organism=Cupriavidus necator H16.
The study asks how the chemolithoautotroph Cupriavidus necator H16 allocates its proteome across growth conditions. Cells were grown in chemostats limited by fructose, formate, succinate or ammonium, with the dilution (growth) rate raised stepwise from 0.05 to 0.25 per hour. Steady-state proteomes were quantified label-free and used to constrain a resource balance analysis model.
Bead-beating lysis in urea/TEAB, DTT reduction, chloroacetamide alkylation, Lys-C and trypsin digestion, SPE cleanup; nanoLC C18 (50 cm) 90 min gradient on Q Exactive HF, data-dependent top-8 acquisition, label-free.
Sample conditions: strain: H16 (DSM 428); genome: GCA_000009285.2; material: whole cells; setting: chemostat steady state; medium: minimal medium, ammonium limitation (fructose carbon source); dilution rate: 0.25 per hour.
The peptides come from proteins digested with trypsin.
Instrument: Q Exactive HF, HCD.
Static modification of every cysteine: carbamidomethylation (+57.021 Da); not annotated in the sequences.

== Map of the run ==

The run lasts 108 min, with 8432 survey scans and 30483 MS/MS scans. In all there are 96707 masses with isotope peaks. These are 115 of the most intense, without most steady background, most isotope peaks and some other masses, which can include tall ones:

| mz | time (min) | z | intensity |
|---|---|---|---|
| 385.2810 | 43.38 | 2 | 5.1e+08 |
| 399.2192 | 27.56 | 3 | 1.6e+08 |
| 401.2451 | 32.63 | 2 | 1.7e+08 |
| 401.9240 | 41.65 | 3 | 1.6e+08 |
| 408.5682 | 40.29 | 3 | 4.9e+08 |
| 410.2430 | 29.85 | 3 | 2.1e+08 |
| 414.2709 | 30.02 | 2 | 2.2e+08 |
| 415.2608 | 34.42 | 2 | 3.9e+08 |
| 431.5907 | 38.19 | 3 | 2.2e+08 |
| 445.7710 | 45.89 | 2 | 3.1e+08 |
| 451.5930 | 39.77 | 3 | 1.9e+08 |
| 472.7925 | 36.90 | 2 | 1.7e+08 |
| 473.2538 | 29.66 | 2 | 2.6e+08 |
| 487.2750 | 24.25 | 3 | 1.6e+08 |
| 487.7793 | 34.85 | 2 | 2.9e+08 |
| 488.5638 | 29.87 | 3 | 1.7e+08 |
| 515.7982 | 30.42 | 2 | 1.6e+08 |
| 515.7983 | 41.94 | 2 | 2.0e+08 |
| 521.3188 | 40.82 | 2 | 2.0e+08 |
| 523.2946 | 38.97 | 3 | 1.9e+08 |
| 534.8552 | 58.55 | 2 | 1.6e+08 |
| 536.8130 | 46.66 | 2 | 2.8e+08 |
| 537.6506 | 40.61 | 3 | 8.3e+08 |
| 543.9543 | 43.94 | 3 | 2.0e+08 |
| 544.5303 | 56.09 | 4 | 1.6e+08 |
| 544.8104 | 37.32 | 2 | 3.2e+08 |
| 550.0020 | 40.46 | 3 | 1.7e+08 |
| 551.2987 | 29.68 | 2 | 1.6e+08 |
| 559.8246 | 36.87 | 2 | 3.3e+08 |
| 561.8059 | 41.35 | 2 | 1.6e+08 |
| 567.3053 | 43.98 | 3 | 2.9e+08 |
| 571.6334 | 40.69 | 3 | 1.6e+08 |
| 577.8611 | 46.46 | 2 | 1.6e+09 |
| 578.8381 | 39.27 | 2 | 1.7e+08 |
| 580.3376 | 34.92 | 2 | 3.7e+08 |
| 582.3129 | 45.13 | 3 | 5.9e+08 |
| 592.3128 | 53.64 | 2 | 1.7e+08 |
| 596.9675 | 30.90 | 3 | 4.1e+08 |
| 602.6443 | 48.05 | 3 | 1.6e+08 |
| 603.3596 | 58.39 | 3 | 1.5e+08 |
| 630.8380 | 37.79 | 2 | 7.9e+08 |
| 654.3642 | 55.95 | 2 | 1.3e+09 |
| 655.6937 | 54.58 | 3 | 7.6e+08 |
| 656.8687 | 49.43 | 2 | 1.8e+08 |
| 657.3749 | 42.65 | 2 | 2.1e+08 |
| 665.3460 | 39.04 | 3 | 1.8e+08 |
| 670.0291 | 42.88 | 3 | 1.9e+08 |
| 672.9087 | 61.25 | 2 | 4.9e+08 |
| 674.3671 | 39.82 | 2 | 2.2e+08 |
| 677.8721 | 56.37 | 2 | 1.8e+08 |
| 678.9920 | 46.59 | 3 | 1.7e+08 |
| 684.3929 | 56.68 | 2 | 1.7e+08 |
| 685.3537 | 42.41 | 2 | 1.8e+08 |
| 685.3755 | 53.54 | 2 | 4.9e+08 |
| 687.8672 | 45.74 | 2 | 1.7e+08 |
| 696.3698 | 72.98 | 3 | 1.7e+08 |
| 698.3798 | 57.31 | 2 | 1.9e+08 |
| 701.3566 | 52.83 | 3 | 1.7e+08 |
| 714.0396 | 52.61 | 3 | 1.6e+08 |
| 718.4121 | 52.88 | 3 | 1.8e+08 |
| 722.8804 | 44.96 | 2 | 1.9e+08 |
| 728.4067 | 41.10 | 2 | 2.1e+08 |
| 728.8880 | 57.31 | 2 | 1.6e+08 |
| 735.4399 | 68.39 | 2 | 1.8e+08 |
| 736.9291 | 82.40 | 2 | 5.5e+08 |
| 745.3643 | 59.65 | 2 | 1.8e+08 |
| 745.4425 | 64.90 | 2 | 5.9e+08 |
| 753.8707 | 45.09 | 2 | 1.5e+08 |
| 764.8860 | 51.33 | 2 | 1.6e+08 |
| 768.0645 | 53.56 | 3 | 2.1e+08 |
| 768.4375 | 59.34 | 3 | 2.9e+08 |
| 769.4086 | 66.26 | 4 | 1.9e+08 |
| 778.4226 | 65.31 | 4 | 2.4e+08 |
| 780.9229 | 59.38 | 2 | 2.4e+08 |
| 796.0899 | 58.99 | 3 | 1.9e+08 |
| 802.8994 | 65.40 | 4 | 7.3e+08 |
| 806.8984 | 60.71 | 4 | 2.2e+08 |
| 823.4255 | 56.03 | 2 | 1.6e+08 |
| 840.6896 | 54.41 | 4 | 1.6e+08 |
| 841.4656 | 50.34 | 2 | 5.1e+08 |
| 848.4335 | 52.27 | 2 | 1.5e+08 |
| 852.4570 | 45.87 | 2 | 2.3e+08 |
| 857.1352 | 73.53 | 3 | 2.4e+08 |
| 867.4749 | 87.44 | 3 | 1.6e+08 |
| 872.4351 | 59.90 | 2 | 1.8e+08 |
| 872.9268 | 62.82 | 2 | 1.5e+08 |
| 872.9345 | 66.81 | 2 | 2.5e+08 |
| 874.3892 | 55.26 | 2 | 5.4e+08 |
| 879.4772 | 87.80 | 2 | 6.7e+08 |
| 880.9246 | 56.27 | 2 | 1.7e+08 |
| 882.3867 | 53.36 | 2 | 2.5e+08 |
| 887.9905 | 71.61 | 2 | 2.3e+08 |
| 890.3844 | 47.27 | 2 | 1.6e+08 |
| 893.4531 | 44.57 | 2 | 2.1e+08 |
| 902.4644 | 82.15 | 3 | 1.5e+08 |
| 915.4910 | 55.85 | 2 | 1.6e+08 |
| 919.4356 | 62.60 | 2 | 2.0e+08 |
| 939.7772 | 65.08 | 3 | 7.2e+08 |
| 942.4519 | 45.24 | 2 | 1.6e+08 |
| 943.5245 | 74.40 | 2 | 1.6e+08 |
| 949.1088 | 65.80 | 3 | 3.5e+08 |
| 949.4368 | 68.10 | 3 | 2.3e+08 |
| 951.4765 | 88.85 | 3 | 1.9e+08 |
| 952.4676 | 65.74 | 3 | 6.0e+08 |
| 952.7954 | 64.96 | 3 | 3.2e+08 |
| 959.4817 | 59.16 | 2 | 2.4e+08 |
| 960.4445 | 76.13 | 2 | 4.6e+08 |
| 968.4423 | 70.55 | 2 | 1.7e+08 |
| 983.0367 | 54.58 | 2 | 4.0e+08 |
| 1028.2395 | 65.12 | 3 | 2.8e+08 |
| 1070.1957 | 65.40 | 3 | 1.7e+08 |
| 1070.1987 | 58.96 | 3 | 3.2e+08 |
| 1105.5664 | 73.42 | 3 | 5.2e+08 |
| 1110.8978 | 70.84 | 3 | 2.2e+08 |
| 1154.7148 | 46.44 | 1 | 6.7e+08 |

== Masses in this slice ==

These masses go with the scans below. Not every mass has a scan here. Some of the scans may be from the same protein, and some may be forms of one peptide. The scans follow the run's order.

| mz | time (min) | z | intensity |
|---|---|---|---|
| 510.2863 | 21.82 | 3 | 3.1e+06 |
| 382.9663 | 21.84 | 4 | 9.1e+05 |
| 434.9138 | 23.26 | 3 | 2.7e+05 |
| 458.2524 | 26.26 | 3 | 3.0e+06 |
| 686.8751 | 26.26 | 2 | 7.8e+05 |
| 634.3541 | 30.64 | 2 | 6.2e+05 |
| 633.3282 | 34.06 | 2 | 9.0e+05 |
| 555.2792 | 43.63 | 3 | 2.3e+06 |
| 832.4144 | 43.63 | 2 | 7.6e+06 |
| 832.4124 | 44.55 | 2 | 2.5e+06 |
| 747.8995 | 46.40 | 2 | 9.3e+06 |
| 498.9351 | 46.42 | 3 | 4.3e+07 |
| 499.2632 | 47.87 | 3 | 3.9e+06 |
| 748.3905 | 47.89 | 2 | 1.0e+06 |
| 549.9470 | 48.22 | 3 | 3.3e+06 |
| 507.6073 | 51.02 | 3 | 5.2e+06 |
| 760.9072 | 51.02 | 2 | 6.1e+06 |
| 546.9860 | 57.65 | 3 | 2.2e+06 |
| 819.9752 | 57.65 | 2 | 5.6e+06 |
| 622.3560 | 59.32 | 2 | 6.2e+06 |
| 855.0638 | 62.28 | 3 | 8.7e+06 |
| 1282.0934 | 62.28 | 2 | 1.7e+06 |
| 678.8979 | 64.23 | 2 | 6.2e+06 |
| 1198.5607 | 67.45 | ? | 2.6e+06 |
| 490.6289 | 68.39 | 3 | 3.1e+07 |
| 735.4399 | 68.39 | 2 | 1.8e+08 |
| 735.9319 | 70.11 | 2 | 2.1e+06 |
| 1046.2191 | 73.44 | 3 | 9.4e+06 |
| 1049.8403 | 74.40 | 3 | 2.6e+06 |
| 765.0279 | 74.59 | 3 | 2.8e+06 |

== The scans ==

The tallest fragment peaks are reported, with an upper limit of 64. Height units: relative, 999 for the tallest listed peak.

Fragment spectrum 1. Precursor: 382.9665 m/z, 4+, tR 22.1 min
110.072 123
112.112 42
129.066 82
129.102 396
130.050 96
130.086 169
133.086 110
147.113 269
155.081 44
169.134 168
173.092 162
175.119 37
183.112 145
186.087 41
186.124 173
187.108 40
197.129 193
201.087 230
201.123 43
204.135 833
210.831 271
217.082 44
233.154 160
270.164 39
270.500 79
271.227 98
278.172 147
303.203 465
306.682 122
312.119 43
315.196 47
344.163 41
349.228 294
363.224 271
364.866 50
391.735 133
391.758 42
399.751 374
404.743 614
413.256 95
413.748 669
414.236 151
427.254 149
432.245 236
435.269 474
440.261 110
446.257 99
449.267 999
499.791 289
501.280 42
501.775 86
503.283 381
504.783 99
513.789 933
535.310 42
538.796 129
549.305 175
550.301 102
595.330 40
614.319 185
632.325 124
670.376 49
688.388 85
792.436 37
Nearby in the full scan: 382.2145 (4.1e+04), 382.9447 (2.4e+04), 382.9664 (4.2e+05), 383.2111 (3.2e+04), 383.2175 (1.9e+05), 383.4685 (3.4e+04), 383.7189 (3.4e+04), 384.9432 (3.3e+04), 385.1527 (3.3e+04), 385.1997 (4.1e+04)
Peak assignments:
y1 147.113
y2 204.135
y3 303.203
y4 432.245
y5 503.283
y6 632.325
b4²⁺ 278.172
b5²⁺ 306.682
b6²⁺ 363.224
b7²⁺ 413.748
b8²⁺ 449.267
b9²⁺ 513.789
b10²⁺ 549.305
y1-H2O 129.102
y1-NH3 130.086
y2-H2O 186.124
y2-NH3 187.108
y4-H2O 414.236
y6-H2O 614.319
b5-NH3 595.330
b7-H2O²⁺ 404.743
b8-H2O²⁺ 440.261
b9-H2O²⁺ 504.783
internal TA-H2O 155.081
internal TA 173.092
internal AE 201.087
Ranking:
1) RRIEGITAEAEVGK (0.99)

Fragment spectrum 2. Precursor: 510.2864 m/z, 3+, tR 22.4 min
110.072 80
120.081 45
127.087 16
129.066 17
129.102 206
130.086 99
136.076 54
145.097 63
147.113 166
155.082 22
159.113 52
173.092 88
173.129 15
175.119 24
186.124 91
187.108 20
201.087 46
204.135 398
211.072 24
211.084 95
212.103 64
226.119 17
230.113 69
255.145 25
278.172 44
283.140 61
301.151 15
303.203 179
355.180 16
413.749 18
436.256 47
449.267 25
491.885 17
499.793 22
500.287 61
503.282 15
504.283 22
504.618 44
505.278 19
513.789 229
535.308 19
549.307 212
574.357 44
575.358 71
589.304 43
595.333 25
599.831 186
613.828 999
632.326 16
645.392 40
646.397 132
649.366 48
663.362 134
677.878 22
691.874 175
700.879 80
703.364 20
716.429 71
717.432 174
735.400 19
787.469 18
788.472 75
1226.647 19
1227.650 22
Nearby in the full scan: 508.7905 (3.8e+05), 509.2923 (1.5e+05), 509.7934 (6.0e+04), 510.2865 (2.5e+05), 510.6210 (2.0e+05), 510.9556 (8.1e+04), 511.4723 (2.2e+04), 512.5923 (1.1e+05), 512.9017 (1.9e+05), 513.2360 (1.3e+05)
The same neutral mass as scan 1, in a different charge state and at about the same time. Shared peaks include scan 1's b8²⁺, b9²⁺, b10²⁺, y1, y2, y3, y5 and y6.
Peak assignments:
y1 147.113
y2 204.135
y3 303.203
y5 503.282
y6 632.326
y7 703.364
b4²⁺ 278.172
b7²⁺ 413.749
b8²⁺ 449.267
b9²⁺ 513.789
b10²⁺ 549.307
b11 1226.647
b11²⁺ 613.828
b12²⁺ 663.362
b13²⁺ 691.874
y1-H2O 129.102
y1-NH3 130.086
y2-H2O 186.124
y2-NH3 187.108
b5-NH3 595.333
b9-NH3²⁺ 505.278
parent-H2O³⁺ 504.283
internal TA-CO 145.097
internal TA-H2O 155.082
internal TA 173.092
internal AE 201.087
b11 iso1 1227.650
Ranking:
1) RRIEGITAEAEVGK (0.99)

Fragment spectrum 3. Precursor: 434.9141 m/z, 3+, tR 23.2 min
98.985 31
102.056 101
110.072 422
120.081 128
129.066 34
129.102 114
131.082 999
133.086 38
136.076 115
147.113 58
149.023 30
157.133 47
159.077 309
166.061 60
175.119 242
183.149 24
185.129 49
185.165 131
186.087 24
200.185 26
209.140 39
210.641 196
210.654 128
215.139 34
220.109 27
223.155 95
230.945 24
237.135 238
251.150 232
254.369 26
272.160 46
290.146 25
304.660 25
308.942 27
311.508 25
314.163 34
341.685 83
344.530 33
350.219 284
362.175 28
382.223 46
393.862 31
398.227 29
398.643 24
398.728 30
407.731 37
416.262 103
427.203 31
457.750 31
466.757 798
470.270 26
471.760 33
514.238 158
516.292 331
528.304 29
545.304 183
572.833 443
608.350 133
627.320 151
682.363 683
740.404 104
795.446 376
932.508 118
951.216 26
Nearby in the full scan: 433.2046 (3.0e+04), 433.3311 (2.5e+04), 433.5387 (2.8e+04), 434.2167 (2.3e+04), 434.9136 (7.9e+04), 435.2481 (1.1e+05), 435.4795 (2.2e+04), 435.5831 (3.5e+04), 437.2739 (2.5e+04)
Peak assignments:
y1 175.119
y3 416.262
y4 545.304
y5 682.363
y5²⁺ 341.685
y6 795.446
y6²⁺ 398.227
y7 932.508
y7²⁺ 466.757
y8²⁺ 516.292
y8³⁺ 344.530
y9²⁺ 572.833
y9³⁺ 382.223
y10²⁺ 608.350
b2 159.077
b3 272.160
y7-H2O²⁺ 457.750
a2 131.082
internal AL-CO 157.133
internal AL 185.129
internal VH-CO 209.140
internal HL-CO 223.155
internal VH 237.135
internal HL 251.150
internal LVH 350.219
imm. E 102.056
imm. H 110.072
y6²⁺ iso1 398.728
Ranking:
1) SALVHLHEQIR (0.99)

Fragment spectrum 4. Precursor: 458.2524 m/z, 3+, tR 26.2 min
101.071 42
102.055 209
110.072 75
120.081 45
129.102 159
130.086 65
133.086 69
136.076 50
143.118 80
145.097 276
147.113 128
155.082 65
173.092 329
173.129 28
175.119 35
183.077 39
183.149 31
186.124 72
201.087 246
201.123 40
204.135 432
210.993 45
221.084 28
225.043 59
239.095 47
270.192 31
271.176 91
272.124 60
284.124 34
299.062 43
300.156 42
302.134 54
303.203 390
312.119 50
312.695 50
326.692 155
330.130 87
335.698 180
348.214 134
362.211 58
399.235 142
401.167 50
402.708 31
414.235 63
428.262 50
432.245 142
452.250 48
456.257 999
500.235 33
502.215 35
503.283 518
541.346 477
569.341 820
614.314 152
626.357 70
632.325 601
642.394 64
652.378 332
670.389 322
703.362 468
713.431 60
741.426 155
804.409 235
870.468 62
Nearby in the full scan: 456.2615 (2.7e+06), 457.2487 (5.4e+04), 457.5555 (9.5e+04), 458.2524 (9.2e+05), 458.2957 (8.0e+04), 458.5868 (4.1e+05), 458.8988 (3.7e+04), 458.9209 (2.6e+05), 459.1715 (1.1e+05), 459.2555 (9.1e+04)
Against scan 1, the neutral mass is about 156.10 Da lighter. Recurring here: that scan's y1, y2, y3, y4, y5 and y6. Shifted by that mass, divided by the ion's charge: scan 1's b7²⁺ to 335.698 (b6²⁺ here).
Peak assignments:
y1 147.113
y2 204.135
y3 303.203
y4 432.245
y5 503.283
y6 632.325
y7 703.362
y8 804.409
y8²⁺ 402.708
b2 270.192
b3 399.235
b4 456.257
b5 569.341
b6 670.389
b6²⁺ 335.698
b7 741.426
b8 870.468
y1-H2O 129.102
y1-NH3 130.086
y2-H2O 186.124
y4-H2O 414.235
y6-H2O 614.314
b6-H2O 652.378
b6-H2O²⁺ 326.692
b7-H2O²⁺ 362.211
a4 428.262
a5 541.346
a6 642.394
a7 713.431
parent-H2O³⁺ 452.250
internal TA-CO 145.097
internal TA-H2O 155.082
internal TA 173.092
internal AE-H2O 183.077
internal AE 201.087
internal AEA 272.124
internal TAE-H2O 284.124
internal IEG 300.156
internal TAE 302.134
internal EAE-H2O 312.119
internal EAE 330.130
internal AEAE 401.167
imm. E 102.055
Ranking:
1) RIEGITAEAEVGK (0.99)

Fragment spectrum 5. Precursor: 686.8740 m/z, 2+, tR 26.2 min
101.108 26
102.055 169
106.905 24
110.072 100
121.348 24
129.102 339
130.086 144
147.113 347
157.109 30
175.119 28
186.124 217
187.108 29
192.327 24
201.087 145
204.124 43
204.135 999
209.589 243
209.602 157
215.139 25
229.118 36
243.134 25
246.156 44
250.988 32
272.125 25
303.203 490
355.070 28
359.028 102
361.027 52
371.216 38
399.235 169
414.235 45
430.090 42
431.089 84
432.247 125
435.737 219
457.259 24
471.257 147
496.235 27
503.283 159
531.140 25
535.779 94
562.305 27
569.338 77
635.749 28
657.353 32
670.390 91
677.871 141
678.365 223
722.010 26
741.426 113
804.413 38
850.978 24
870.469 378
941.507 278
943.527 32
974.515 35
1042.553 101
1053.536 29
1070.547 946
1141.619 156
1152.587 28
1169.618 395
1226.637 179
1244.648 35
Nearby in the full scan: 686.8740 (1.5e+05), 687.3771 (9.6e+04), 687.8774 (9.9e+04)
The same neutral mass as scan 4, in a different charge state and at about the same time. Shared peaks include that scan's b7, b8, y1, y2, y3, y4, y5 and y8.
Peak assignments:
y1 147.113
y2 204.135
y3 303.203
y4 432.247
y5 503.283
y8 804.413
y10 974.515
b3 399.235
b5 569.338
b6 670.390
b7 741.426
b7²⁺ 371.216
b8 870.469
b8²⁺ 435.737
b9 941.507
b9²⁺ 471.257
b10 1070.547
b10²⁺ 535.779
b11 1169.618
b12 1226.637
y1-H2O 129.102
y1-NH3 130.086
y2-H2O 186.124
y2-NH3 187.108
y4-H2O 414.235
b11-NH3 1152.587
a10 1042.553
a11 1141.619
parent-H2O²⁺ 677.871
parent-NH3²⁺ 678.365
internal AE 201.087
internal IT 215.139
internal EV 229.118
internal IE 243.134
internal AEA 272.125
imm. K 101.108
imm. E 102.055
Ranking:
1) RIEGITAEAEVGK (0.99)

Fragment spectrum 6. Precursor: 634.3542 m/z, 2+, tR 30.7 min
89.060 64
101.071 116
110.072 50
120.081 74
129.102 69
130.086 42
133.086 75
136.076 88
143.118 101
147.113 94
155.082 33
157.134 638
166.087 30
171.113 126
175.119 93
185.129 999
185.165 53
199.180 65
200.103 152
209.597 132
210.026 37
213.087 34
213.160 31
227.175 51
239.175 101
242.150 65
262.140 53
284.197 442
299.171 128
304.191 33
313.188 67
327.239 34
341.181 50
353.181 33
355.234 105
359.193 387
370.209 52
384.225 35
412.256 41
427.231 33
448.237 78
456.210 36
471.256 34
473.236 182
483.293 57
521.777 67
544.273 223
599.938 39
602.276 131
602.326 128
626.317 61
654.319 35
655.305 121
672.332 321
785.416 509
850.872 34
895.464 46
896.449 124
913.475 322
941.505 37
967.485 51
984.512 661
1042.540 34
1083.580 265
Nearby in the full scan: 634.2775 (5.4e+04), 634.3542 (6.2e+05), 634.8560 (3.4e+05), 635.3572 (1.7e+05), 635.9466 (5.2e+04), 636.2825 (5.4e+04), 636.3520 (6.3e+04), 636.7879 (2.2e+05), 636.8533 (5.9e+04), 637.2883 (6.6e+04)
Peak assignments:
y1 147.113
y2 262.140
y3 359.193
y4 473.236
y5 544.273
y6 672.332
y7 785.416
y8 913.475
y9 984.512
y10 1083.580
b2 185.129
b3 284.197
b4 355.234
b5 483.293
y1-H2O 129.102
y1-NH3 130.086
y3-H2O 341.181
y4-NH3 456.210
y6-H2O 654.319
y6-NH3 655.305
y8-H2O 895.464
y8-NH3 896.449
y8-H2O²⁺ 448.237
y9-NH3 967.485
a2 157.134
a4 327.239
internal VA-CO 143.118
internal VA 171.113
internal LV-CO 185.165
internal AQ 200.103
internal PD 213.087
internal LV 213.160
internal QI 242.150
internal VAQ 299.171
internal AQI 313.188
internal QIQ 370.209
internal LVAQ 412.256
internal IQAN 427.231
imm. Q 101.071
Ranking:
1) ALVAQIQANPDK (0.99)

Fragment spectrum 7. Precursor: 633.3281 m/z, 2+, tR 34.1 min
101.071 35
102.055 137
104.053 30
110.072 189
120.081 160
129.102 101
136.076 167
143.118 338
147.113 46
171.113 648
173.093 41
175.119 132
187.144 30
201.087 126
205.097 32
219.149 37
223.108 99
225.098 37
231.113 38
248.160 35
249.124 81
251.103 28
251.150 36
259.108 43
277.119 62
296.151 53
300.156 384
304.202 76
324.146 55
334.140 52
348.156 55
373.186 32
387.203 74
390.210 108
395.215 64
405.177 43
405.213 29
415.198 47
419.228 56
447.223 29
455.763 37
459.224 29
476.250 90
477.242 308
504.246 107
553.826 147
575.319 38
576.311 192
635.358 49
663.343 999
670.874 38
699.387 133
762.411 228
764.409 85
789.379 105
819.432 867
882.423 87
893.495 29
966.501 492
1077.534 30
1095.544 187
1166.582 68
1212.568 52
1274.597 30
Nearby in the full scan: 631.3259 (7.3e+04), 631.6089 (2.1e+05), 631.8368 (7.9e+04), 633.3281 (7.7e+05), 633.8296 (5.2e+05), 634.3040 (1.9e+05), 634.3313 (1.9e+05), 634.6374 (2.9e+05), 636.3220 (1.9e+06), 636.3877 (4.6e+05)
Peak assignments:
y1 175.119
y4 390.210
y5 477.242
y6 576.311
y7 663.343
y8 762.411
y9 819.432
y10 966.501
y11 1095.544
y12 1166.582
b2 171.113
b3 300.156
b4 447.223
b5 504.246
y4-NH3 373.186
y11-H2O 1077.534
a2 143.118
a4 419.228
a5 476.250
internal AE-CO 173.093
internal AE 201.087
internal FG 205.097
internal EF-CO 249.124
internal EF-H2O 259.108
internal EF 277.119
internal EFG 334.140
internal AEF 348.156
internal AEFG 405.177
imm. E 102.055
imm. F 120.081
Ranking:
1) VAEFGVSVSGSAR (0.99)

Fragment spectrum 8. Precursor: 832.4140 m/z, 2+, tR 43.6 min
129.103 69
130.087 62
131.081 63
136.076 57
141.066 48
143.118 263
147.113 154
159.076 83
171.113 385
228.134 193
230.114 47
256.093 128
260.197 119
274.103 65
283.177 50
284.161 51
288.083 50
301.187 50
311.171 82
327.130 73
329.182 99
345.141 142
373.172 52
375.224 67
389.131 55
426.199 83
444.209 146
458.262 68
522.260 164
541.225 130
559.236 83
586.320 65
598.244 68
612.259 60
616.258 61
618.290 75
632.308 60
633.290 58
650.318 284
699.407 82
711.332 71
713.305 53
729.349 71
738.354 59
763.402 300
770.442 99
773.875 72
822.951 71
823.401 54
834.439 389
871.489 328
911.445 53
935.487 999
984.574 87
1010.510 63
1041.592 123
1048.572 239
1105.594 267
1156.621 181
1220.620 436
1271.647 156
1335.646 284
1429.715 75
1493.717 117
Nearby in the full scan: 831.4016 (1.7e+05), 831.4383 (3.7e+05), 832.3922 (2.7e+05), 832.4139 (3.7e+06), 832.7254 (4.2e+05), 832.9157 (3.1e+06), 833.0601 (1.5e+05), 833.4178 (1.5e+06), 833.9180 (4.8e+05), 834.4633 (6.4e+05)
Peak assignments:
y1 147.113
y2 260.197
y3 375.224
y4 522.260
y5 650.318
y6 763.402
y7 834.439
y8 935.487
y9 1048.572
y10 1105.594
y11 1220.620
y12 1335.646
y14 1493.717
b2 171.113
b3 228.134
b4 329.182
b5 444.209
b6 559.236
b7 616.258
b8 729.349
y1-H2O 129.103
y1-NH3 130.087
y4-CH4SO 458.262
y5-CH4SO 586.320
y5-H2O 632.308
y5-NH3 633.290
y6-CH4SO 699.407
y7-CH4SO 770.442
y8-CH4SO 871.489
y9-CH4SO 984.574
y10-CH4SO 1041.592
y11-CH4SO 1156.621
y12-CH4SO 1271.647
y14-CH4SO 1429.715
y14-H2O²⁺ 738.354
y15-H2O²⁺ 773.875
b4-H2O 311.171
b5-H2O 426.199
b6-H2O 541.225
b7-H2O 598.244
b8-H2O 711.332
a2 143.118
a4 301.187
parent-H2O²⁺ 823.401
internal GT-CO 131.081
internal GT-H2O 141.066
internal GT 159.076
internal AGT 230.114
internal GTD-H2O 256.093
internal GTD 274.103
internal DN(+0.98)G 288.083
internal AGTD 345.141
internal GTDN(+0.98) 389.131
Ranking:
1) VAGTDN(+0.98)GITALQM(+15.99)DIK (0.99)

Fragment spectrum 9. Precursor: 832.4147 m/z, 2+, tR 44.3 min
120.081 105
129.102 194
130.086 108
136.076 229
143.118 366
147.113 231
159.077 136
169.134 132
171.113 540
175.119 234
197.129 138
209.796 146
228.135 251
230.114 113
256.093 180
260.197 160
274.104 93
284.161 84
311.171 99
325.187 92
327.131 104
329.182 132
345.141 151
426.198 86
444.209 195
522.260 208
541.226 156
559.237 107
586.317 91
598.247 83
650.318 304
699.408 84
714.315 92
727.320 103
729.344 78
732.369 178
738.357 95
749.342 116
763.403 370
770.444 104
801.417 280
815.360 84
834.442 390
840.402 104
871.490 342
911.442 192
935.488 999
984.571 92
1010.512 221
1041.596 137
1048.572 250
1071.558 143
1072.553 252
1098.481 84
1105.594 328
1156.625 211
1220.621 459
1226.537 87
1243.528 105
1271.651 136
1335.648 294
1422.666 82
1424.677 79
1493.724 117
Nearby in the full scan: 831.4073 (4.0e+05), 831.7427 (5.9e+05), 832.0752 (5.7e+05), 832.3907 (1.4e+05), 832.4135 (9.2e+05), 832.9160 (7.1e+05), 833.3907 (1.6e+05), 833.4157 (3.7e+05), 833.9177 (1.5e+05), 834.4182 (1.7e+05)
Same precursor as scan 8. Recurring here: scan 8's y6, y7, y8, y9, y10, y11, y12 and y14.
Peak assignments:
y1 147.113
y2 260.197
y4 522.260
y5 650.318
y6 763.403
y7 834.442
y8 935.488
y9 1048.572
y10 1105.594
y11 1220.621
y12 1335.648
y14 1493.724
b2 171.113
b3 228.135
b4 329.182
b5 444.209
b6 559.237
b8 729.344
y1-H2O 129.102
y1-NH3 130.086
y5-CH4SO 586.317
y6-CH4SO 699.408
y7-CH4SO 770.444
y8-CH4SO 871.490
y9-CH4SO 984.571
y10-CH4SO 1041.596
y11-CH4SO 1156.625
y12-CH4SO 1271.651
y14-H2O²⁺ 738.357
b4-H2O 311.171
b5-H2O 426.198
b6-H2O 541.226
b7-H2O 598.247
a2 143.118
internal GT 159.077
internal AGT 230.114
internal GTD-H2O 256.093
internal GTD 274.104
internal AGTD 345.141
Ranking:
1) VAGTDN(+0.98)GITALQM(+15.99)DIK (0.99)

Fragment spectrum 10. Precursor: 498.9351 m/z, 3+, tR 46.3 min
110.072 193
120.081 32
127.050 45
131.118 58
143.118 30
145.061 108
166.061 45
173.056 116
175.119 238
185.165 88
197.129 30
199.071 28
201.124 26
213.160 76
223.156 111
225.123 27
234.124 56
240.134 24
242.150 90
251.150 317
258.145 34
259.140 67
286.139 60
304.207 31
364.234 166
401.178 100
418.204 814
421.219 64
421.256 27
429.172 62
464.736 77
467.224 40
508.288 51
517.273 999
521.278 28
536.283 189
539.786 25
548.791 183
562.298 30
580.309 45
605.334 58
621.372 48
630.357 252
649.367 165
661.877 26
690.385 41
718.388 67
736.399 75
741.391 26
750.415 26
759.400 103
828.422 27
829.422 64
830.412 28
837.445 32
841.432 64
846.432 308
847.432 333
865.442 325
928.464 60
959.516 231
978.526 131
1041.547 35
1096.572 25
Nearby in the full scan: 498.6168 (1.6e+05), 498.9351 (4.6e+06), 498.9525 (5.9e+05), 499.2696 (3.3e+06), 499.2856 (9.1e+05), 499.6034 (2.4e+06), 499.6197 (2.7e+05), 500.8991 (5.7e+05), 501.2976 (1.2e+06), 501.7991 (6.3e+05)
Peak assignments:
y1 175.119
y3 418.204
y4 517.273
y4²⁺ 259.140
y5 630.357
y6 759.400
y7 846.432
y8 959.516
y9 1096.572
y9²⁺ 548.791
y10²⁺ 605.334
y11²⁺ 661.877
y12²⁺ 690.385
b2 173.056
b3 286.139
b5 536.283
b6 649.367
b7 736.399
b8 865.442
b9 978.526
y3-NH3 401.178
y6-H2O 741.391
y7-H2O 828.422
y9-H2O²⁺ 539.786
b7-H2O 718.388
b8-H2O 847.432
a2 145.061
a3 258.145
a5 508.288
a6 621.372
a8 837.445
internal IV-CO 185.165
internal IS 201.124
internal IV 213.160
internal LH-CO 223.156
internal LH 251.150
internal LLH 364.234
internal GLLH 421.256
internal HISE 467.224
imm. H 110.072
Ranking:
1) DGLLHISEIVNER (0.99)

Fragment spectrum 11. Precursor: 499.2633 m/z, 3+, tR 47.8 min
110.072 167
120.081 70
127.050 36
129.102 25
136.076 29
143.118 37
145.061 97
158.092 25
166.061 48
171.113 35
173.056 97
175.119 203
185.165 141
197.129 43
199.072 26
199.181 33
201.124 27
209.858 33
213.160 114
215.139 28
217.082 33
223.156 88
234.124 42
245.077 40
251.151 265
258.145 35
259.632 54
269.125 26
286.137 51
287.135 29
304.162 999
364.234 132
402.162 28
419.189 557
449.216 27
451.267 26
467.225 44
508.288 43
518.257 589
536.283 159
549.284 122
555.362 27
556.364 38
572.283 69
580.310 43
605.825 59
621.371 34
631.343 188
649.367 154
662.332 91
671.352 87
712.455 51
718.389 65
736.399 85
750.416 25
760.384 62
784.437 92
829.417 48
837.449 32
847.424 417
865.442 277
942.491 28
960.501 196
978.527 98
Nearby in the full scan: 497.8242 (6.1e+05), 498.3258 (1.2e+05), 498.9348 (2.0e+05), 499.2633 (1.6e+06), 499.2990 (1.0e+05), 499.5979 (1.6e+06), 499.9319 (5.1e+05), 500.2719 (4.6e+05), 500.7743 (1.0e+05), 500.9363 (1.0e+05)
Relative to scan 10, the neutral mass is about 0.98 Da heavier. Recurring here: that scan's b2, b3, b5, b6, b7, b8, b9 and y1. Shifted by that mass, divided by the ion's charge: scan 10's y3 to 419.189, y4 to 518.257, y4²⁺ to 259.632, y5 to 631.343, y6 to 760.384.
Peak assignments:
y1 175.119
y2 304.162
y3 419.189
y4 518.257
y4²⁺ 259.632
y5 631.343
y6 760.384
y8 960.501
y9²⁺ 549.284
y10²⁺ 605.825
b2 173.056
b3 286.137
b5 536.283
b6 649.367
b7 736.399
b8 865.442
b9 978.527
y1-NH3 158.092
y2-NH3 287.135
y3-NH3 402.162
y8-H2O 942.491
b7-H2O 718.389
a2 145.061
a3 258.145
a5 508.288
a6 621.371
a8 837.449
internal GL-CO 143.118
internal GL 171.113
internal IV-CO 185.165
internal SE-H2O 199.072
internal IS 201.124
internal IV 213.160
internal SE 217.082
internal LH-CO 223.156
internal N(+0.98)E 245.077
internal LH 251.151
internal LLH 364.234
internal LHIS 451.267
internal HISE 467.225
imm. H 110.072
Ranking:
1) DGLLHISEIVN(+0.98)ER (0.99)

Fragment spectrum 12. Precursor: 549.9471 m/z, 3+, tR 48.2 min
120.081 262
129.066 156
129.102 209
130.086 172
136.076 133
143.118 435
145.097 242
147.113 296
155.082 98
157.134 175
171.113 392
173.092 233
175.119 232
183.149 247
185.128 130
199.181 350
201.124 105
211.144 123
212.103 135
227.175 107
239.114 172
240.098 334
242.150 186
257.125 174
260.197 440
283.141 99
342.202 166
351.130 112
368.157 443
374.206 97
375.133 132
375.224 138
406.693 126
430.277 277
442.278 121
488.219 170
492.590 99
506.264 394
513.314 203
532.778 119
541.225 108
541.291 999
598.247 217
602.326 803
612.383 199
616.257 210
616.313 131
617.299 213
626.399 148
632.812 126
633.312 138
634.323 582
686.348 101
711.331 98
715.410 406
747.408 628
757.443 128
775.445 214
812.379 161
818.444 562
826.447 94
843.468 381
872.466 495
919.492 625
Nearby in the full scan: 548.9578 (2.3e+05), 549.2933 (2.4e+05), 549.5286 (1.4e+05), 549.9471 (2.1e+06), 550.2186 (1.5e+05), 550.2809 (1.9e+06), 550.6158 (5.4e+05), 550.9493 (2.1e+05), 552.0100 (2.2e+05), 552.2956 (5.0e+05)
Relative to scan 8, the neutral mass is about 15.99 Da lighter. Recurring here: that scan's b2, b7, y1, y2 and y3. Moved by the same mass: scan 8's y4 to 506.264, y5 to 634.323, y6 to 747.408, y7 to 818.444, y8 to 919.492.
Peak assignments:
y1 147.113
y2 260.197
y3 375.224
y4 506.264
y5 634.323
y6 747.408
y6²⁺ 374.206
y7 818.444
y8 919.492
b2 171.113
b7 616.257
y1-H2O 129.102
y1-NH3 130.086
y5-H2O 616.313
y5-NH3 617.299
b6-H2O 541.225
b7-H2O 598.247
b8-H2O 711.331
b9-H2O 812.379
a2 143.118
internal QMD 375.133
internal LQMD 488.219
Ranking:
1) VAGTDN(+0.98)GITALQMDIK (0.90)

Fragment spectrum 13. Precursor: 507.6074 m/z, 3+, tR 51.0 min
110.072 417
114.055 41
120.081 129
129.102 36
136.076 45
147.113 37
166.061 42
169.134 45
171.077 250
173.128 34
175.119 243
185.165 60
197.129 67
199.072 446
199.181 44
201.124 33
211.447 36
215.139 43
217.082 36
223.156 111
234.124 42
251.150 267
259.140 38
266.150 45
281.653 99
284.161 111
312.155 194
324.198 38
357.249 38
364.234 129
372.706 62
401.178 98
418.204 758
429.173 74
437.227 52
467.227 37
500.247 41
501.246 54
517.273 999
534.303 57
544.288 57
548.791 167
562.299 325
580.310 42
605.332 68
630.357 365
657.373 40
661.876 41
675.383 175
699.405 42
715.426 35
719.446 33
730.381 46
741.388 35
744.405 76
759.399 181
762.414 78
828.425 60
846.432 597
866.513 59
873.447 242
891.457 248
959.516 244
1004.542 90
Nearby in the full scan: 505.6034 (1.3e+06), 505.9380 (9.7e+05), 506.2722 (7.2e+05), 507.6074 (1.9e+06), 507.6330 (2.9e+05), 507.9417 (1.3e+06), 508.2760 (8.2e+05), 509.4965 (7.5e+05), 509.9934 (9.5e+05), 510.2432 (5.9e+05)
Compared with scan 10, the neutral mass is about 26.02 Da heavier. Recurring here: scan 10's y4²⁺, y5, y6, y7, y8, y9²⁺, y10²⁺ and y11²⁺. Moved by the same mass: that scan's b2 to 199.072, b3 to 312.155, b5 to 562.299, b6 to 675.383, b7 to 762.414.
Peak assignments:
y1 175.119
y3 418.204
y4 517.273
y4²⁺ 259.140
y5 630.357
y6 759.399
y7 846.432
y8 959.516
y9²⁺ 548.791
y10²⁺ 605.332
y11²⁺ 661.876
b2 199.072
b3 312.155
b5 562.299
b5²⁺ 281.653
b6 675.383
b7 762.414
b8 891.457
b9 1004.542
y3-NH3 401.178
y4-NH3 500.247
y6-H2O 741.388
y7-H2O 828.425
b5-H2O 544.288
b6-H2O 657.373
b7-H2O 744.405
b7-H2O²⁺ 372.706
b8-H2O 873.447
b8-H2O²⁺ 437.227
a1 114.055
a2 171.077
a3 284.161
a5 534.303
internal IS-CO 173.128
internal IS 201.124
internal SE 217.082
internal LH-CO 223.156
internal LH 251.150
internal LLH 364.234
internal HISE 467.227
imm. H 110.072
Ranking:
1) (+26.02)-DGLLHISEIVNER (0.85)

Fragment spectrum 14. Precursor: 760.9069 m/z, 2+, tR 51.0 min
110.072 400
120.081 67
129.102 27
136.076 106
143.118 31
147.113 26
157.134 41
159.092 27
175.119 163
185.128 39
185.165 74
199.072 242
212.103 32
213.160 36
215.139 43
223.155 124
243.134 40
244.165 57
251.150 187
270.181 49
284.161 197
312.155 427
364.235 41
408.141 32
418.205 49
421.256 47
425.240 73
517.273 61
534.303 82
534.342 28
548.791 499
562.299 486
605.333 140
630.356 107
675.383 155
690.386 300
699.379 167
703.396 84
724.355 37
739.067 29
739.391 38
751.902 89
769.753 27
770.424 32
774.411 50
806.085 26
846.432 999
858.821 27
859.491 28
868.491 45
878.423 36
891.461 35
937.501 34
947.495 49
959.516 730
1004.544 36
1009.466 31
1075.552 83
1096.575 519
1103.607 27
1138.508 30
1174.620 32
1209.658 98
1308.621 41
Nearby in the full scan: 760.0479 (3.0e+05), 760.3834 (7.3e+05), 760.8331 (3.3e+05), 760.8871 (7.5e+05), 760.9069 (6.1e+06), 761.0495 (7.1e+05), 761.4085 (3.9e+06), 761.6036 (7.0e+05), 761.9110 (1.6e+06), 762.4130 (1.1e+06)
The same neutral mass as scan 13, at another charge and at about the same time. The peaks in common include that scan's y1, y3, y4, y5, y7, y8, y9²⁺ and y10²⁺.
Peak assignments:
y1 175.119
y3 418.205
y4 517.273
y5 630.356
y7 846.432
y8 959.516
y9 1096.575
y9²⁺ 548.791
y10 1209.658
y10²⁺ 605.333
y12²⁺ 690.386
b2 199.072
b3 312.155
b4 425.240
b5 562.299
b6 675.383
b8 891.461
b9 1004.544
b10 1103.607
a3 284.161
a5 534.303
parent-H2O²⁺ 751.902
internal IV-CO 185.165
internal IV 213.160
internal EI-CO 215.139
internal LH-CO 223.155
internal EI 243.134
internal LH 251.150
internal LLH 364.235
internal GLLH 421.256
imm. H 110.072
Ranking:
1) (+26.02)-DGLLHISEIVNER (0.80)

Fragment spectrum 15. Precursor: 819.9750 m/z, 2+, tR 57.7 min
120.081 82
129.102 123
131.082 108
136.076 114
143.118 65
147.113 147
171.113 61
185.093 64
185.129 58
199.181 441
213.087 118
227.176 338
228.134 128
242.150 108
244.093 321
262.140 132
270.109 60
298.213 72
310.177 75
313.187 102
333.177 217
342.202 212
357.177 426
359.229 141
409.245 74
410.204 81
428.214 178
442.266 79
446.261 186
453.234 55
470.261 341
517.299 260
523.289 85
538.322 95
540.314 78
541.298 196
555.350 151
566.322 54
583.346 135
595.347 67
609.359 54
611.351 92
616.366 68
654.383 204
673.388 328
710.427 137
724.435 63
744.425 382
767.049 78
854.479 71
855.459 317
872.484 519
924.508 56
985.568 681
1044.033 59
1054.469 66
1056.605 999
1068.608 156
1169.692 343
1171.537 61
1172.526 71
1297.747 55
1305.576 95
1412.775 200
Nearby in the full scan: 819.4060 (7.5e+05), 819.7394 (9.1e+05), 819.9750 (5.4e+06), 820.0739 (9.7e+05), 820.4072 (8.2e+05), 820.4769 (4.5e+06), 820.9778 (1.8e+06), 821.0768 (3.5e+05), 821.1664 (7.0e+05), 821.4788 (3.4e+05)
Peak assignments:
y1 147.113
y2 262.140
y3 333.177
y4 446.261
y5 517.299
y6 616.366
y7 673.388
y8 744.425
y9 872.484
y10 985.568
y11 1056.605
y12 1169.692
y13 1297.747
y14 1412.775
b2 227.176
b3 342.202
b4 470.261
b5 583.346
b6 654.383
y1-H2O 129.102
y9-H2O 854.479
y9-NH3 855.459
b4-NH3 453.234
b5-NH3 566.322
a2 199.181
a4 442.266
a5 555.350
internal VA-CO 143.118
internal VA 171.113
internal LA 185.129
internal AGV 228.134
internal QL 242.150
internal DQ 244.093
internal LAI 298.213
internal QLA 313.187
internal LDQ 357.177
internal DQLA 428.214
Ranking:
1) LLDQLAIQAGVALADK (0.99)

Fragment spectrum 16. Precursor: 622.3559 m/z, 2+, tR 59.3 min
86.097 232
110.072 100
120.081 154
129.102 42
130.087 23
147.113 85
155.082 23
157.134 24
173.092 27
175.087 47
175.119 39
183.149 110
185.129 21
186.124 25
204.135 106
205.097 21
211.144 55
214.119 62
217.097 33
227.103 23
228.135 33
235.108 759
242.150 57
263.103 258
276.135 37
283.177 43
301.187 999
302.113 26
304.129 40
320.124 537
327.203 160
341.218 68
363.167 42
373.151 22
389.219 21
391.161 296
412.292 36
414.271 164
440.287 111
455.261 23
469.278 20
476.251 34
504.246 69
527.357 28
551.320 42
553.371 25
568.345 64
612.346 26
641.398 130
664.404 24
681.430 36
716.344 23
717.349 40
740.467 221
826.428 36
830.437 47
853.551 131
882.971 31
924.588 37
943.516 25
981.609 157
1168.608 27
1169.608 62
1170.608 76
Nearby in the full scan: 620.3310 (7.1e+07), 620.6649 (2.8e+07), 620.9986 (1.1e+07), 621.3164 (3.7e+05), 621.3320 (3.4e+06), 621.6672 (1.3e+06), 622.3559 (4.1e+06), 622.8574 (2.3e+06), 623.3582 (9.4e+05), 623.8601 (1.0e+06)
Peak assignments:
y1 147.113
y2 204.135
y3 301.187
y4 414.271
y5 527.357
y6 641.398
y7 740.467
y8 853.551
y9 924.588
y10 981.609
b2 263.103
b3 320.124
b4 391.161
b5 504.246
b8 830.437
y1-H2O 129.102
y1-NH3 130.087
y2-H2O 186.124
y3-H2O 283.177
b3-H2O 302.113
b4-H2O 373.151
a2 235.108
a4 363.167
a5 476.251
internal PG 155.082
internal AI-CO 157.134
internal LP-CO 183.149
internal AI 185.129
internal FG 205.097
internal LP 211.144
internal VN 214.119
internal NI 228.135
internal GAI 242.150
internal FGA 276.135
internal IVN 327.203
internal NIL 341.218
internal FGAI 389.219
internal IVNI 440.287
imm. L/I 86.097
imm. F 120.081
Ranking:
1) DFGAIVNILPGK (0.99)

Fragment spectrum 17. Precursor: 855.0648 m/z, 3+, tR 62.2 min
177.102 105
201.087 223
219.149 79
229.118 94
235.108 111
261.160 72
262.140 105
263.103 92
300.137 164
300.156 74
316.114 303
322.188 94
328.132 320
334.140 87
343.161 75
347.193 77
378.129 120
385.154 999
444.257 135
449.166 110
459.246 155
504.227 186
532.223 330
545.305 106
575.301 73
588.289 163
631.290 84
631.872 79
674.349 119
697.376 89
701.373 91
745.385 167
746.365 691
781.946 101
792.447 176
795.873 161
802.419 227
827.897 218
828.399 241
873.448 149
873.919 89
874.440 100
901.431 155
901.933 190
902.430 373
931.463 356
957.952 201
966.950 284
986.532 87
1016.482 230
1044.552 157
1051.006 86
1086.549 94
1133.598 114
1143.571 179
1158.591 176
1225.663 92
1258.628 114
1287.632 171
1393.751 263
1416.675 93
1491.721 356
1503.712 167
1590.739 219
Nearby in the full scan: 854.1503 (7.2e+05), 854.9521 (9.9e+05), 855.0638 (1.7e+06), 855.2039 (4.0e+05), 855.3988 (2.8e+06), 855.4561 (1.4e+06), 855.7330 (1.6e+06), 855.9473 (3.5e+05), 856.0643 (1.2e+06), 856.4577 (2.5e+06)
Peak assignments:
y2 262.140
y5 575.301
y9 1086.549
y10 1143.571
y14 1491.721
y14²⁺ 746.365
y15²⁺ 827.897
y16²⁺ 901.431
y19²⁺ 1051.006
b2 201.087
b3 316.114
internal DAI 300.156
internal FDA 334.140
internal DFD 378.129
internal DFDA 449.166
y15²⁺ iso1 828.399
y16²⁺ iso1 901.933
y16²⁺ iso2 902.430
Ranking:
1) AEDFDAIFYPGGHGPLWDLAEDK (0.90)

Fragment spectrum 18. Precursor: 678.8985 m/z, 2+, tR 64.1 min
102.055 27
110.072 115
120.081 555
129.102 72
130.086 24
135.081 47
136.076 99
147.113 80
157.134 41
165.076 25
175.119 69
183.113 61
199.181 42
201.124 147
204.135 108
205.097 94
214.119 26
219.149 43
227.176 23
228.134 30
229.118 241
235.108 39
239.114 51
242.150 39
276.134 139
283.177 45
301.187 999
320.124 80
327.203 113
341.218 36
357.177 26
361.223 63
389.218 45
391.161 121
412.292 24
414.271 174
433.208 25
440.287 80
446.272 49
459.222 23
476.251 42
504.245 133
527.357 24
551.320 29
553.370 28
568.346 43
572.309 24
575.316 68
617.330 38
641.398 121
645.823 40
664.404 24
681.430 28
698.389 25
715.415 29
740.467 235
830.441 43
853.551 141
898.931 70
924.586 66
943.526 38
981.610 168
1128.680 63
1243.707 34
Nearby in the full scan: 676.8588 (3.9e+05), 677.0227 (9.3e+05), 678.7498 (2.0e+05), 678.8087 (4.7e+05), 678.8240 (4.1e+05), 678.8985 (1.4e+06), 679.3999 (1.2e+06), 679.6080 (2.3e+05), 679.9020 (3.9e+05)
Relative to scan 16, this peptide measures about 113.09 Da heavier. Shared peaks include scan 16's y3, y4, y5, y6, y7, y8, y9 and y10. Moved by the same mass: that scan's b3 to 433.208 (b4 here), b4 to 504.245 (b5 here), b5 to 617.330 (b6 here), b8 to 943.526 (b9 here).
Peak assignments:
y1 147.113
y2 204.135
y3 301.187
y4 414.271
y5 527.357
y6 641.398
y7 740.467
y8 853.551
y9 924.586
y10 981.610
y11 1128.680
y12 1243.707
b2 229.118
b4 433.208
b5 504.245
b6 617.330
b8 830.441
b9 943.526
y1-H2O 129.102
y1-NH3 130.086
y3-H2O 283.177
b7-H2O 698.389
a2 201.124
a5 476.251
internal IL-CO 199.181
internal FG 205.097
internal VN 214.119
internal IL 227.176
internal NI 228.134
internal GAI 242.150
internal FGA 276.134
internal DFG 320.124
internal IVN 327.203
internal NIL 341.218
internal FGAI 389.218
internal DFGA 391.161
internal IVNI 440.287
imm. F 120.081
Ranking:
1) LDFGAIVNILPGK (0.99)

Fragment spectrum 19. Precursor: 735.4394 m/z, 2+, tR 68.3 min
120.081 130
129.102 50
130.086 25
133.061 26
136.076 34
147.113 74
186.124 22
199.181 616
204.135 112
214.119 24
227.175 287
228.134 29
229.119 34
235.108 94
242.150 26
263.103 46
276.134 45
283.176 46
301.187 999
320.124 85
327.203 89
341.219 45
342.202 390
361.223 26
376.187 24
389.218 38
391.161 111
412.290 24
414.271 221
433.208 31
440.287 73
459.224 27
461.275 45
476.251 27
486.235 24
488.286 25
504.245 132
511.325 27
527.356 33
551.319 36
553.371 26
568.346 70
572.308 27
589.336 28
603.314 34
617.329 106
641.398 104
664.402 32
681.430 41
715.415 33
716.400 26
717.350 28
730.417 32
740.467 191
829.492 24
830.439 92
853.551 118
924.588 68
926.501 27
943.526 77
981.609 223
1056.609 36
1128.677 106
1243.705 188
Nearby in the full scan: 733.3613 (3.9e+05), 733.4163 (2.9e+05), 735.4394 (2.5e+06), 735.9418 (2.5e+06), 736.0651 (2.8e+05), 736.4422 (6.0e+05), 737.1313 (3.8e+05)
Relative to scan 18, this peptide measures about 113.08 Da heavier. The peaks in common include that scan's y5, y6, y7, y8, y9, y10, y11 and y12. Moved by the same mass: scan 18's b2 to 342.202 (b3 here), b5 to 617.329 (b6 here), b6 to 730.417 (b7 here), b8 to 943.526 (b9 here), b9 to 1056.609 (b10 here).
Peak assignments:
y1 147.113
y2 204.135
y3 301.187
y4 414.271
y5 527.356
y6 641.398
y7 740.467
y8 853.551
y9 924.588
y10 981.609
y11 1128.677
y12 1243.705
b2 227.175
b3 342.202
b6 617.329
b7 730.417
b9 943.526
b10 1056.609
y1-H2O 129.102
y1-NH3 130.086
y2-H2O 186.124
y3-H2O 283.176
b9-NH3 926.501
a2 199.181
a6 589.336
internal VN 214.119
internal NI 228.134
internal LD 229.119
internal DF-CO 235.108
internal GAI 242.150
internal DF 263.103
internal FGA 276.134
internal DFG 320.124
internal IVN 327.203
internal NIL 341.219
internal LDF 376.187
internal FGAI 389.218
internal DFGA 391.161
internal LDFG 433.208
internal IVNI 440.287
imm. F 120.081
Ranking:
1) LLDFGAIVNILPGK (0.99)

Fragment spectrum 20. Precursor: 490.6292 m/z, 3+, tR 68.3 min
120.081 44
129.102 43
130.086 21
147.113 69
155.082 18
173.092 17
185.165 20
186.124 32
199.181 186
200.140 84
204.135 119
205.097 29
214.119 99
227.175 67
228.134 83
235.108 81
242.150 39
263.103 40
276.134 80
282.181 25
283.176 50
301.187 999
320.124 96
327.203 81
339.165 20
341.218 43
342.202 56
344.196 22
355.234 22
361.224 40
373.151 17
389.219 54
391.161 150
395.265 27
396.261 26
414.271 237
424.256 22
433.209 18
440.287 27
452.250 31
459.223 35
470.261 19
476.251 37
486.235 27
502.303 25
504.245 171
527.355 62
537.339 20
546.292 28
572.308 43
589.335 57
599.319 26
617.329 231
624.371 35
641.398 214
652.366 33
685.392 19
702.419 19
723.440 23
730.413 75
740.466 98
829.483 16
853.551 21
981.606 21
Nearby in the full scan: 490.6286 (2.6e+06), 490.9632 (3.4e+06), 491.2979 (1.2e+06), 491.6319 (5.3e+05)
The same neutral mass as scan 19, in a different charge state and at about the same time. Recurring here: scan 19's y2, y3, y4, y5, y6, y7, y8 and y10.
Peak assignments:
y1 147.113
y2 204.135
y3 301.187
y4 414.271
y5 527.355
y6 641.398
y7 740.466
y8 853.551
y10 981.606
b2 227.175
b3 342.202
b5 546.292
b6 617.329
b7 730.413
b8 829.483
y1-H2O 129.102
y1-NH3 130.086
y2-H2O 186.124
y3-H2O 283.176
y4-H2O 396.261
y6-NH3 624.371
y7-NH3 723.440
b6-H2O 599.319
a2 199.181
a6 589.335
a7 702.419
internal PG 155.082
internal NI-CO 200.140
internal FG 205.097
internal VN 214.119
internal NI 228.134
internal DF-CO 235.108
internal GAI 242.150
internal DF 263.103
internal FGA 276.134
internal DFG 320.124
internal IVN 327.203
internal NIL 341.218
internal FGAI 389.219
internal DFGA 391.161
internal LDFG 433.209
internal IVNI 440.287
imm. F 120.081
Ranking:
1) LLDFGAIVNILPGK (0.99)

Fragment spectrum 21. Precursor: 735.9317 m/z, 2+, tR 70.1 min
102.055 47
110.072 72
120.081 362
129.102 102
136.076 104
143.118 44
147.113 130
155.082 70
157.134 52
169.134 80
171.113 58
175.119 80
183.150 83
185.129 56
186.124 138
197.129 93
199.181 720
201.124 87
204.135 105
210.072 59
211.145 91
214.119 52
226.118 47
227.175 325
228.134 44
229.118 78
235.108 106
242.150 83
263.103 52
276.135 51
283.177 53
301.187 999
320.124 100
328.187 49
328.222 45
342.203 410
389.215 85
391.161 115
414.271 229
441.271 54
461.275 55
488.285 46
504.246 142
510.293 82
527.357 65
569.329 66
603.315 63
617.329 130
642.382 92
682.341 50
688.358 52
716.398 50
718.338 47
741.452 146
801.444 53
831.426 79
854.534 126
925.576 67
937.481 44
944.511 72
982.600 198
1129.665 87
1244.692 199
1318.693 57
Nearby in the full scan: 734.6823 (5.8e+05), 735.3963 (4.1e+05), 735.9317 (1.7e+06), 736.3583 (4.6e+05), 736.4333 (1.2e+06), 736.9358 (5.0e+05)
Relative to scan 20, this peptide measures about 0.98 Da heavier. The peaks in common include scan 20's b2, b3, b6, y1, y2, y3, y4 and y5. Moved by the same mass: that scan's y6 to 642.382, y7 to 741.452, y8 to 854.534, y10 to 982.600.
Peak assignments:
y1 147.113
y2 204.135
y3 301.187
y4 414.271
y5 527.357
y6 642.382
y7 741.452
y8 854.534
y9 925.576
y10 982.600
y11 1129.665
y12 1244.692
b2 227.175
b3 342.203
b6 617.329
b9 944.511
y1-H2O 129.102
y2-H2O 186.124
y3-H2O 283.177
a2 199.181
internal PG 155.082
internal AI-CO 157.134
internal LP-CO 183.150
internal AI 185.129
internal LD-CO 201.124
internal LP 211.145
internal LD 229.118
internal DF-CO 235.108
internal GAI 242.150
internal DF 263.103
internal FGA 276.135
internal DFG 320.124
internal IVN(+0.98) 328.187
internal DFGA 391.161
internal IVN(+0.98)I 441.271
imm. F 120.081
Ranking:
1) LLDFGAIVN(+0.98)ILPGK (0.99)

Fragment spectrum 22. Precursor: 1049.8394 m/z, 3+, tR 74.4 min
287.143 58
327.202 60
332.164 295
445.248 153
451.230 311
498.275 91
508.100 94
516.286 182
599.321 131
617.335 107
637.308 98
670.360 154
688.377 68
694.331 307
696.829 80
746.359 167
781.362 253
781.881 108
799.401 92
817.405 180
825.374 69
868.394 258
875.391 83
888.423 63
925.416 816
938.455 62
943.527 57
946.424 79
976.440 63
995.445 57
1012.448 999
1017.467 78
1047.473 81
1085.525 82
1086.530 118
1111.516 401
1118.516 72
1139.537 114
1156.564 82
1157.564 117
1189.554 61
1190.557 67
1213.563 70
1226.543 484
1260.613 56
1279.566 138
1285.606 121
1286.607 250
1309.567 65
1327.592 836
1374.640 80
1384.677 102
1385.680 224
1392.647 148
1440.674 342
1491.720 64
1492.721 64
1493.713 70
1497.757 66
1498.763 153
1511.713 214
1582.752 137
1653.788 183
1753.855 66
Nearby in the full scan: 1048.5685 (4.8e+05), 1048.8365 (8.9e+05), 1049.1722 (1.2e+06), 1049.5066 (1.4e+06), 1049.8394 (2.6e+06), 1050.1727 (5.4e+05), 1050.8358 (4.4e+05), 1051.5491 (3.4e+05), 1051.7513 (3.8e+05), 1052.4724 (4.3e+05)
Peak assignments:
y3 451.230
y4 637.308
y5 694.331
y6 781.362
y7 868.394
y8 925.416
y9 1012.448
y10 1111.516
y11 1226.543
y12 1327.592
y13 1440.674
y14 1511.713
y15 1582.752
y16 1653.788
y28³⁺ 938.455
b3 332.164
b4 445.248
b5 516.286
b6 617.335
b8 817.405
b13 1279.566
b14 1392.647
b15 1491.720
y14-H2O 1493.713
b5-H2O 498.275
b6-H2O 599.321
b7-H2O 670.360
b8-H2O 799.401
b14-H2O 1374.640
internal GGLV 327.202
b15 iso1 1492.721
Ranking:
1) SLMLATAESCTGGLVAAAITDVSGSSGWFER at M+3 (0.99)

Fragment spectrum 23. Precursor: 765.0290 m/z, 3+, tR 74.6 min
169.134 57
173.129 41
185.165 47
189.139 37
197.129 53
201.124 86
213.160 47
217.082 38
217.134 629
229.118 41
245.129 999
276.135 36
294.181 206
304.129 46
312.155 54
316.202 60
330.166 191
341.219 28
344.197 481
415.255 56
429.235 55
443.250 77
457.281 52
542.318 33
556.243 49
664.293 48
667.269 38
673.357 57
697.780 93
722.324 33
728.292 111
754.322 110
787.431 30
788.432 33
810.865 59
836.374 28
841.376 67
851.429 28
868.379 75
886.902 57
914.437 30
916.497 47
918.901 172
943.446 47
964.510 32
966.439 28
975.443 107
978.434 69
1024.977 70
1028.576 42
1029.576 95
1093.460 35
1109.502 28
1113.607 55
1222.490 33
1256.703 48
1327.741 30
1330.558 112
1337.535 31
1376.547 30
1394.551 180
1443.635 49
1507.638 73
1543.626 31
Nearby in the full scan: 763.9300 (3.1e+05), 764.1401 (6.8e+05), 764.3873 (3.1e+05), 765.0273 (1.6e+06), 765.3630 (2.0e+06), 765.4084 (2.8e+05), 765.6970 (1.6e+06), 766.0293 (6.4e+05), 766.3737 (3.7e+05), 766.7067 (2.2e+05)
Peak assignments:
y2 294.181
y4 556.243
y6 728.292
y7 841.376
y8 978.434
y9 1093.460
y11 1337.535
y12 1394.551
y12²⁺ 697.780
y13 1507.638
y13²⁺ 754.322
y14²⁺ 810.865
y15²⁺ 868.379
y16²⁺ 918.901
y17²⁺ 975.443
y18²⁺ 1024.977
b2 245.129
b3 344.197
b4 457.281
b6 673.357
y6-CH4SO 664.293
y8-CH4SO 914.437
y12-CH4SO 1330.558
y12-H2O 1376.547
y13-CH4SO 1443.635
y13-CH4SO²⁺ 722.324
y15-CH4SO²⁺ 836.374
y16-CH4SO²⁺ 886.902
y17-CH4SO²⁺ 943.446
y17-H2O²⁺ 966.439
a2 217.134
a3 316.202
internal VL-CO 185.165
internal DI-CO 201.124
internal VL 213.160
internal TD 217.082
internal DI 229.118
internal LTD-H2O 312.155
internal LTD 330.166
internal VLTD 429.235
internal LTDI 443.250
Ranking:
1) (+26.02)-FAVLTDILGDEDHLGDM(+15.99)DFK (0.85)

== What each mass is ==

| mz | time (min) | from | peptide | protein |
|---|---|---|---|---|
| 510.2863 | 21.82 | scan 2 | RRIEGITAEAEVGK | pnp |
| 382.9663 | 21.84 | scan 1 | RRIEGITAEAEVGK | pnp |
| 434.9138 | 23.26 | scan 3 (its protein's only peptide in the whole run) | SALVHLHEQIR | rluA2 (rests on one peptide) |
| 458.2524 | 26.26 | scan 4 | RIEGITAEAEVGK | pnp |
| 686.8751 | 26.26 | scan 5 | RIEGITAEAEVGK | pnp |
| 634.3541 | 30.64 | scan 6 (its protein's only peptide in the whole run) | ALVAQIQANPDK | Probable extra-cytoplasmic solute receptor (Q0K4Q8) (rests on one peptide) |
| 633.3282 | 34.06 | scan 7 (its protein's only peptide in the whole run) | VAEFGVSVSGSAR | Acetyltransferase (Q0K5Y3) (rests on one peptide) |
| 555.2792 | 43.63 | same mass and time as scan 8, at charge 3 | VAGTDN(+0.98)GITALQM(+15.99)DIK | pnp |
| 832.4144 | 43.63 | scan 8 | VAGTDN(+0.98)GITALQM(+15.99)DIK | pnp |
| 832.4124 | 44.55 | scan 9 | VAGTDN(+0.98)GITALQM(+15.99)DIK | pnp |
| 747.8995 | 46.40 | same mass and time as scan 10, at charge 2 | DGLLHISEIVNER | pnp |
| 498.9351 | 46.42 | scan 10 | DGLLHISEIVNER | pnp |
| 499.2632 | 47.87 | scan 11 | DGLLHISEIVN(+0.98)ER | pnp |
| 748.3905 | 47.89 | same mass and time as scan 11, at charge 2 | DGLLHISEIVN(+0.98)ER | pnp |
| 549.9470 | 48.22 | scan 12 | VAGTDN(+0.98)GITALQMDIK | pnp |
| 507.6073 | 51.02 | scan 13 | (+26.02)-DGLLHISEIVNER | pnp |
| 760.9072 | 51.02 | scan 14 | (+26.02)-DGLLHISEIVNER (uncertain) | pnp, if the peptide is right |
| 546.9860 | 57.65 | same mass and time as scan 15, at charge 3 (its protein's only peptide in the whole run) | LLDQLAIQAGVALADK | CinA family protein (Q0K6Z0) (rests on one peptide) |
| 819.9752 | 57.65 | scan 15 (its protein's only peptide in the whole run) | LLDQLAIQAGVALADK | CinA family protein (Q0K6Z0) (rests on one peptide) |
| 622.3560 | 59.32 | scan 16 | DFGAIVNILPGK | pnp |
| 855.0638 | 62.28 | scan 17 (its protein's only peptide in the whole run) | AEDFDAIFYPGGHGPLWDLAEDK | Intracellular protease/amidase (Q0JY94) (rests on one peptide) |
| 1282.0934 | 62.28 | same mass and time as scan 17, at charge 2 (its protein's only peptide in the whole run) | AEDFDAIFYPGGHGPLWDLAEDK | Intracellular protease/amidase (Q0JY94) (rests on one peptide) |
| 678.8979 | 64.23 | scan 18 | LDFGAIVNILPGK | pnp |
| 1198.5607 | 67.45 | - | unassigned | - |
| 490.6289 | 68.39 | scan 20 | LLDFGAIVNILPGK | pnp |
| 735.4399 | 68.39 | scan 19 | LLDFGAIVNILPGK | pnp |
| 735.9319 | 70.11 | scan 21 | LLDFGAIVN(+0.98)ILPGK | pnp |
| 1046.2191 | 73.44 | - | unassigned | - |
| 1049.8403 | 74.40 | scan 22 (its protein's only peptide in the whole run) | SLMLATAESCTGGLVAAAITDVSGSSGWFER at M+3 | CinA family protein (Q0K6Z0) (rests on one peptide) |
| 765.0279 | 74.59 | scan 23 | (+26.02)-FAVLTDILGDEDHLGDM(+15.99)DFK | pnp |

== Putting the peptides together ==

- Scans 1, 2, 4, 5, 8, 9, 10, 11, 12, 13, 16, 18, 19, 20, 21 and 23: 8 peptides of Polyribonucleotide nucleotidyltransferase (pnp, Q0KCT4). These scans cover residues 477-512, 612-625 and 634-660 of its 723 residues. Scan 14 may belong here too.
- Scans 15 and 22: 2 peptides of CinA family protein (H16_A3156, Q0K6Z0). These scans cover residues 6-52 of its 165 residues.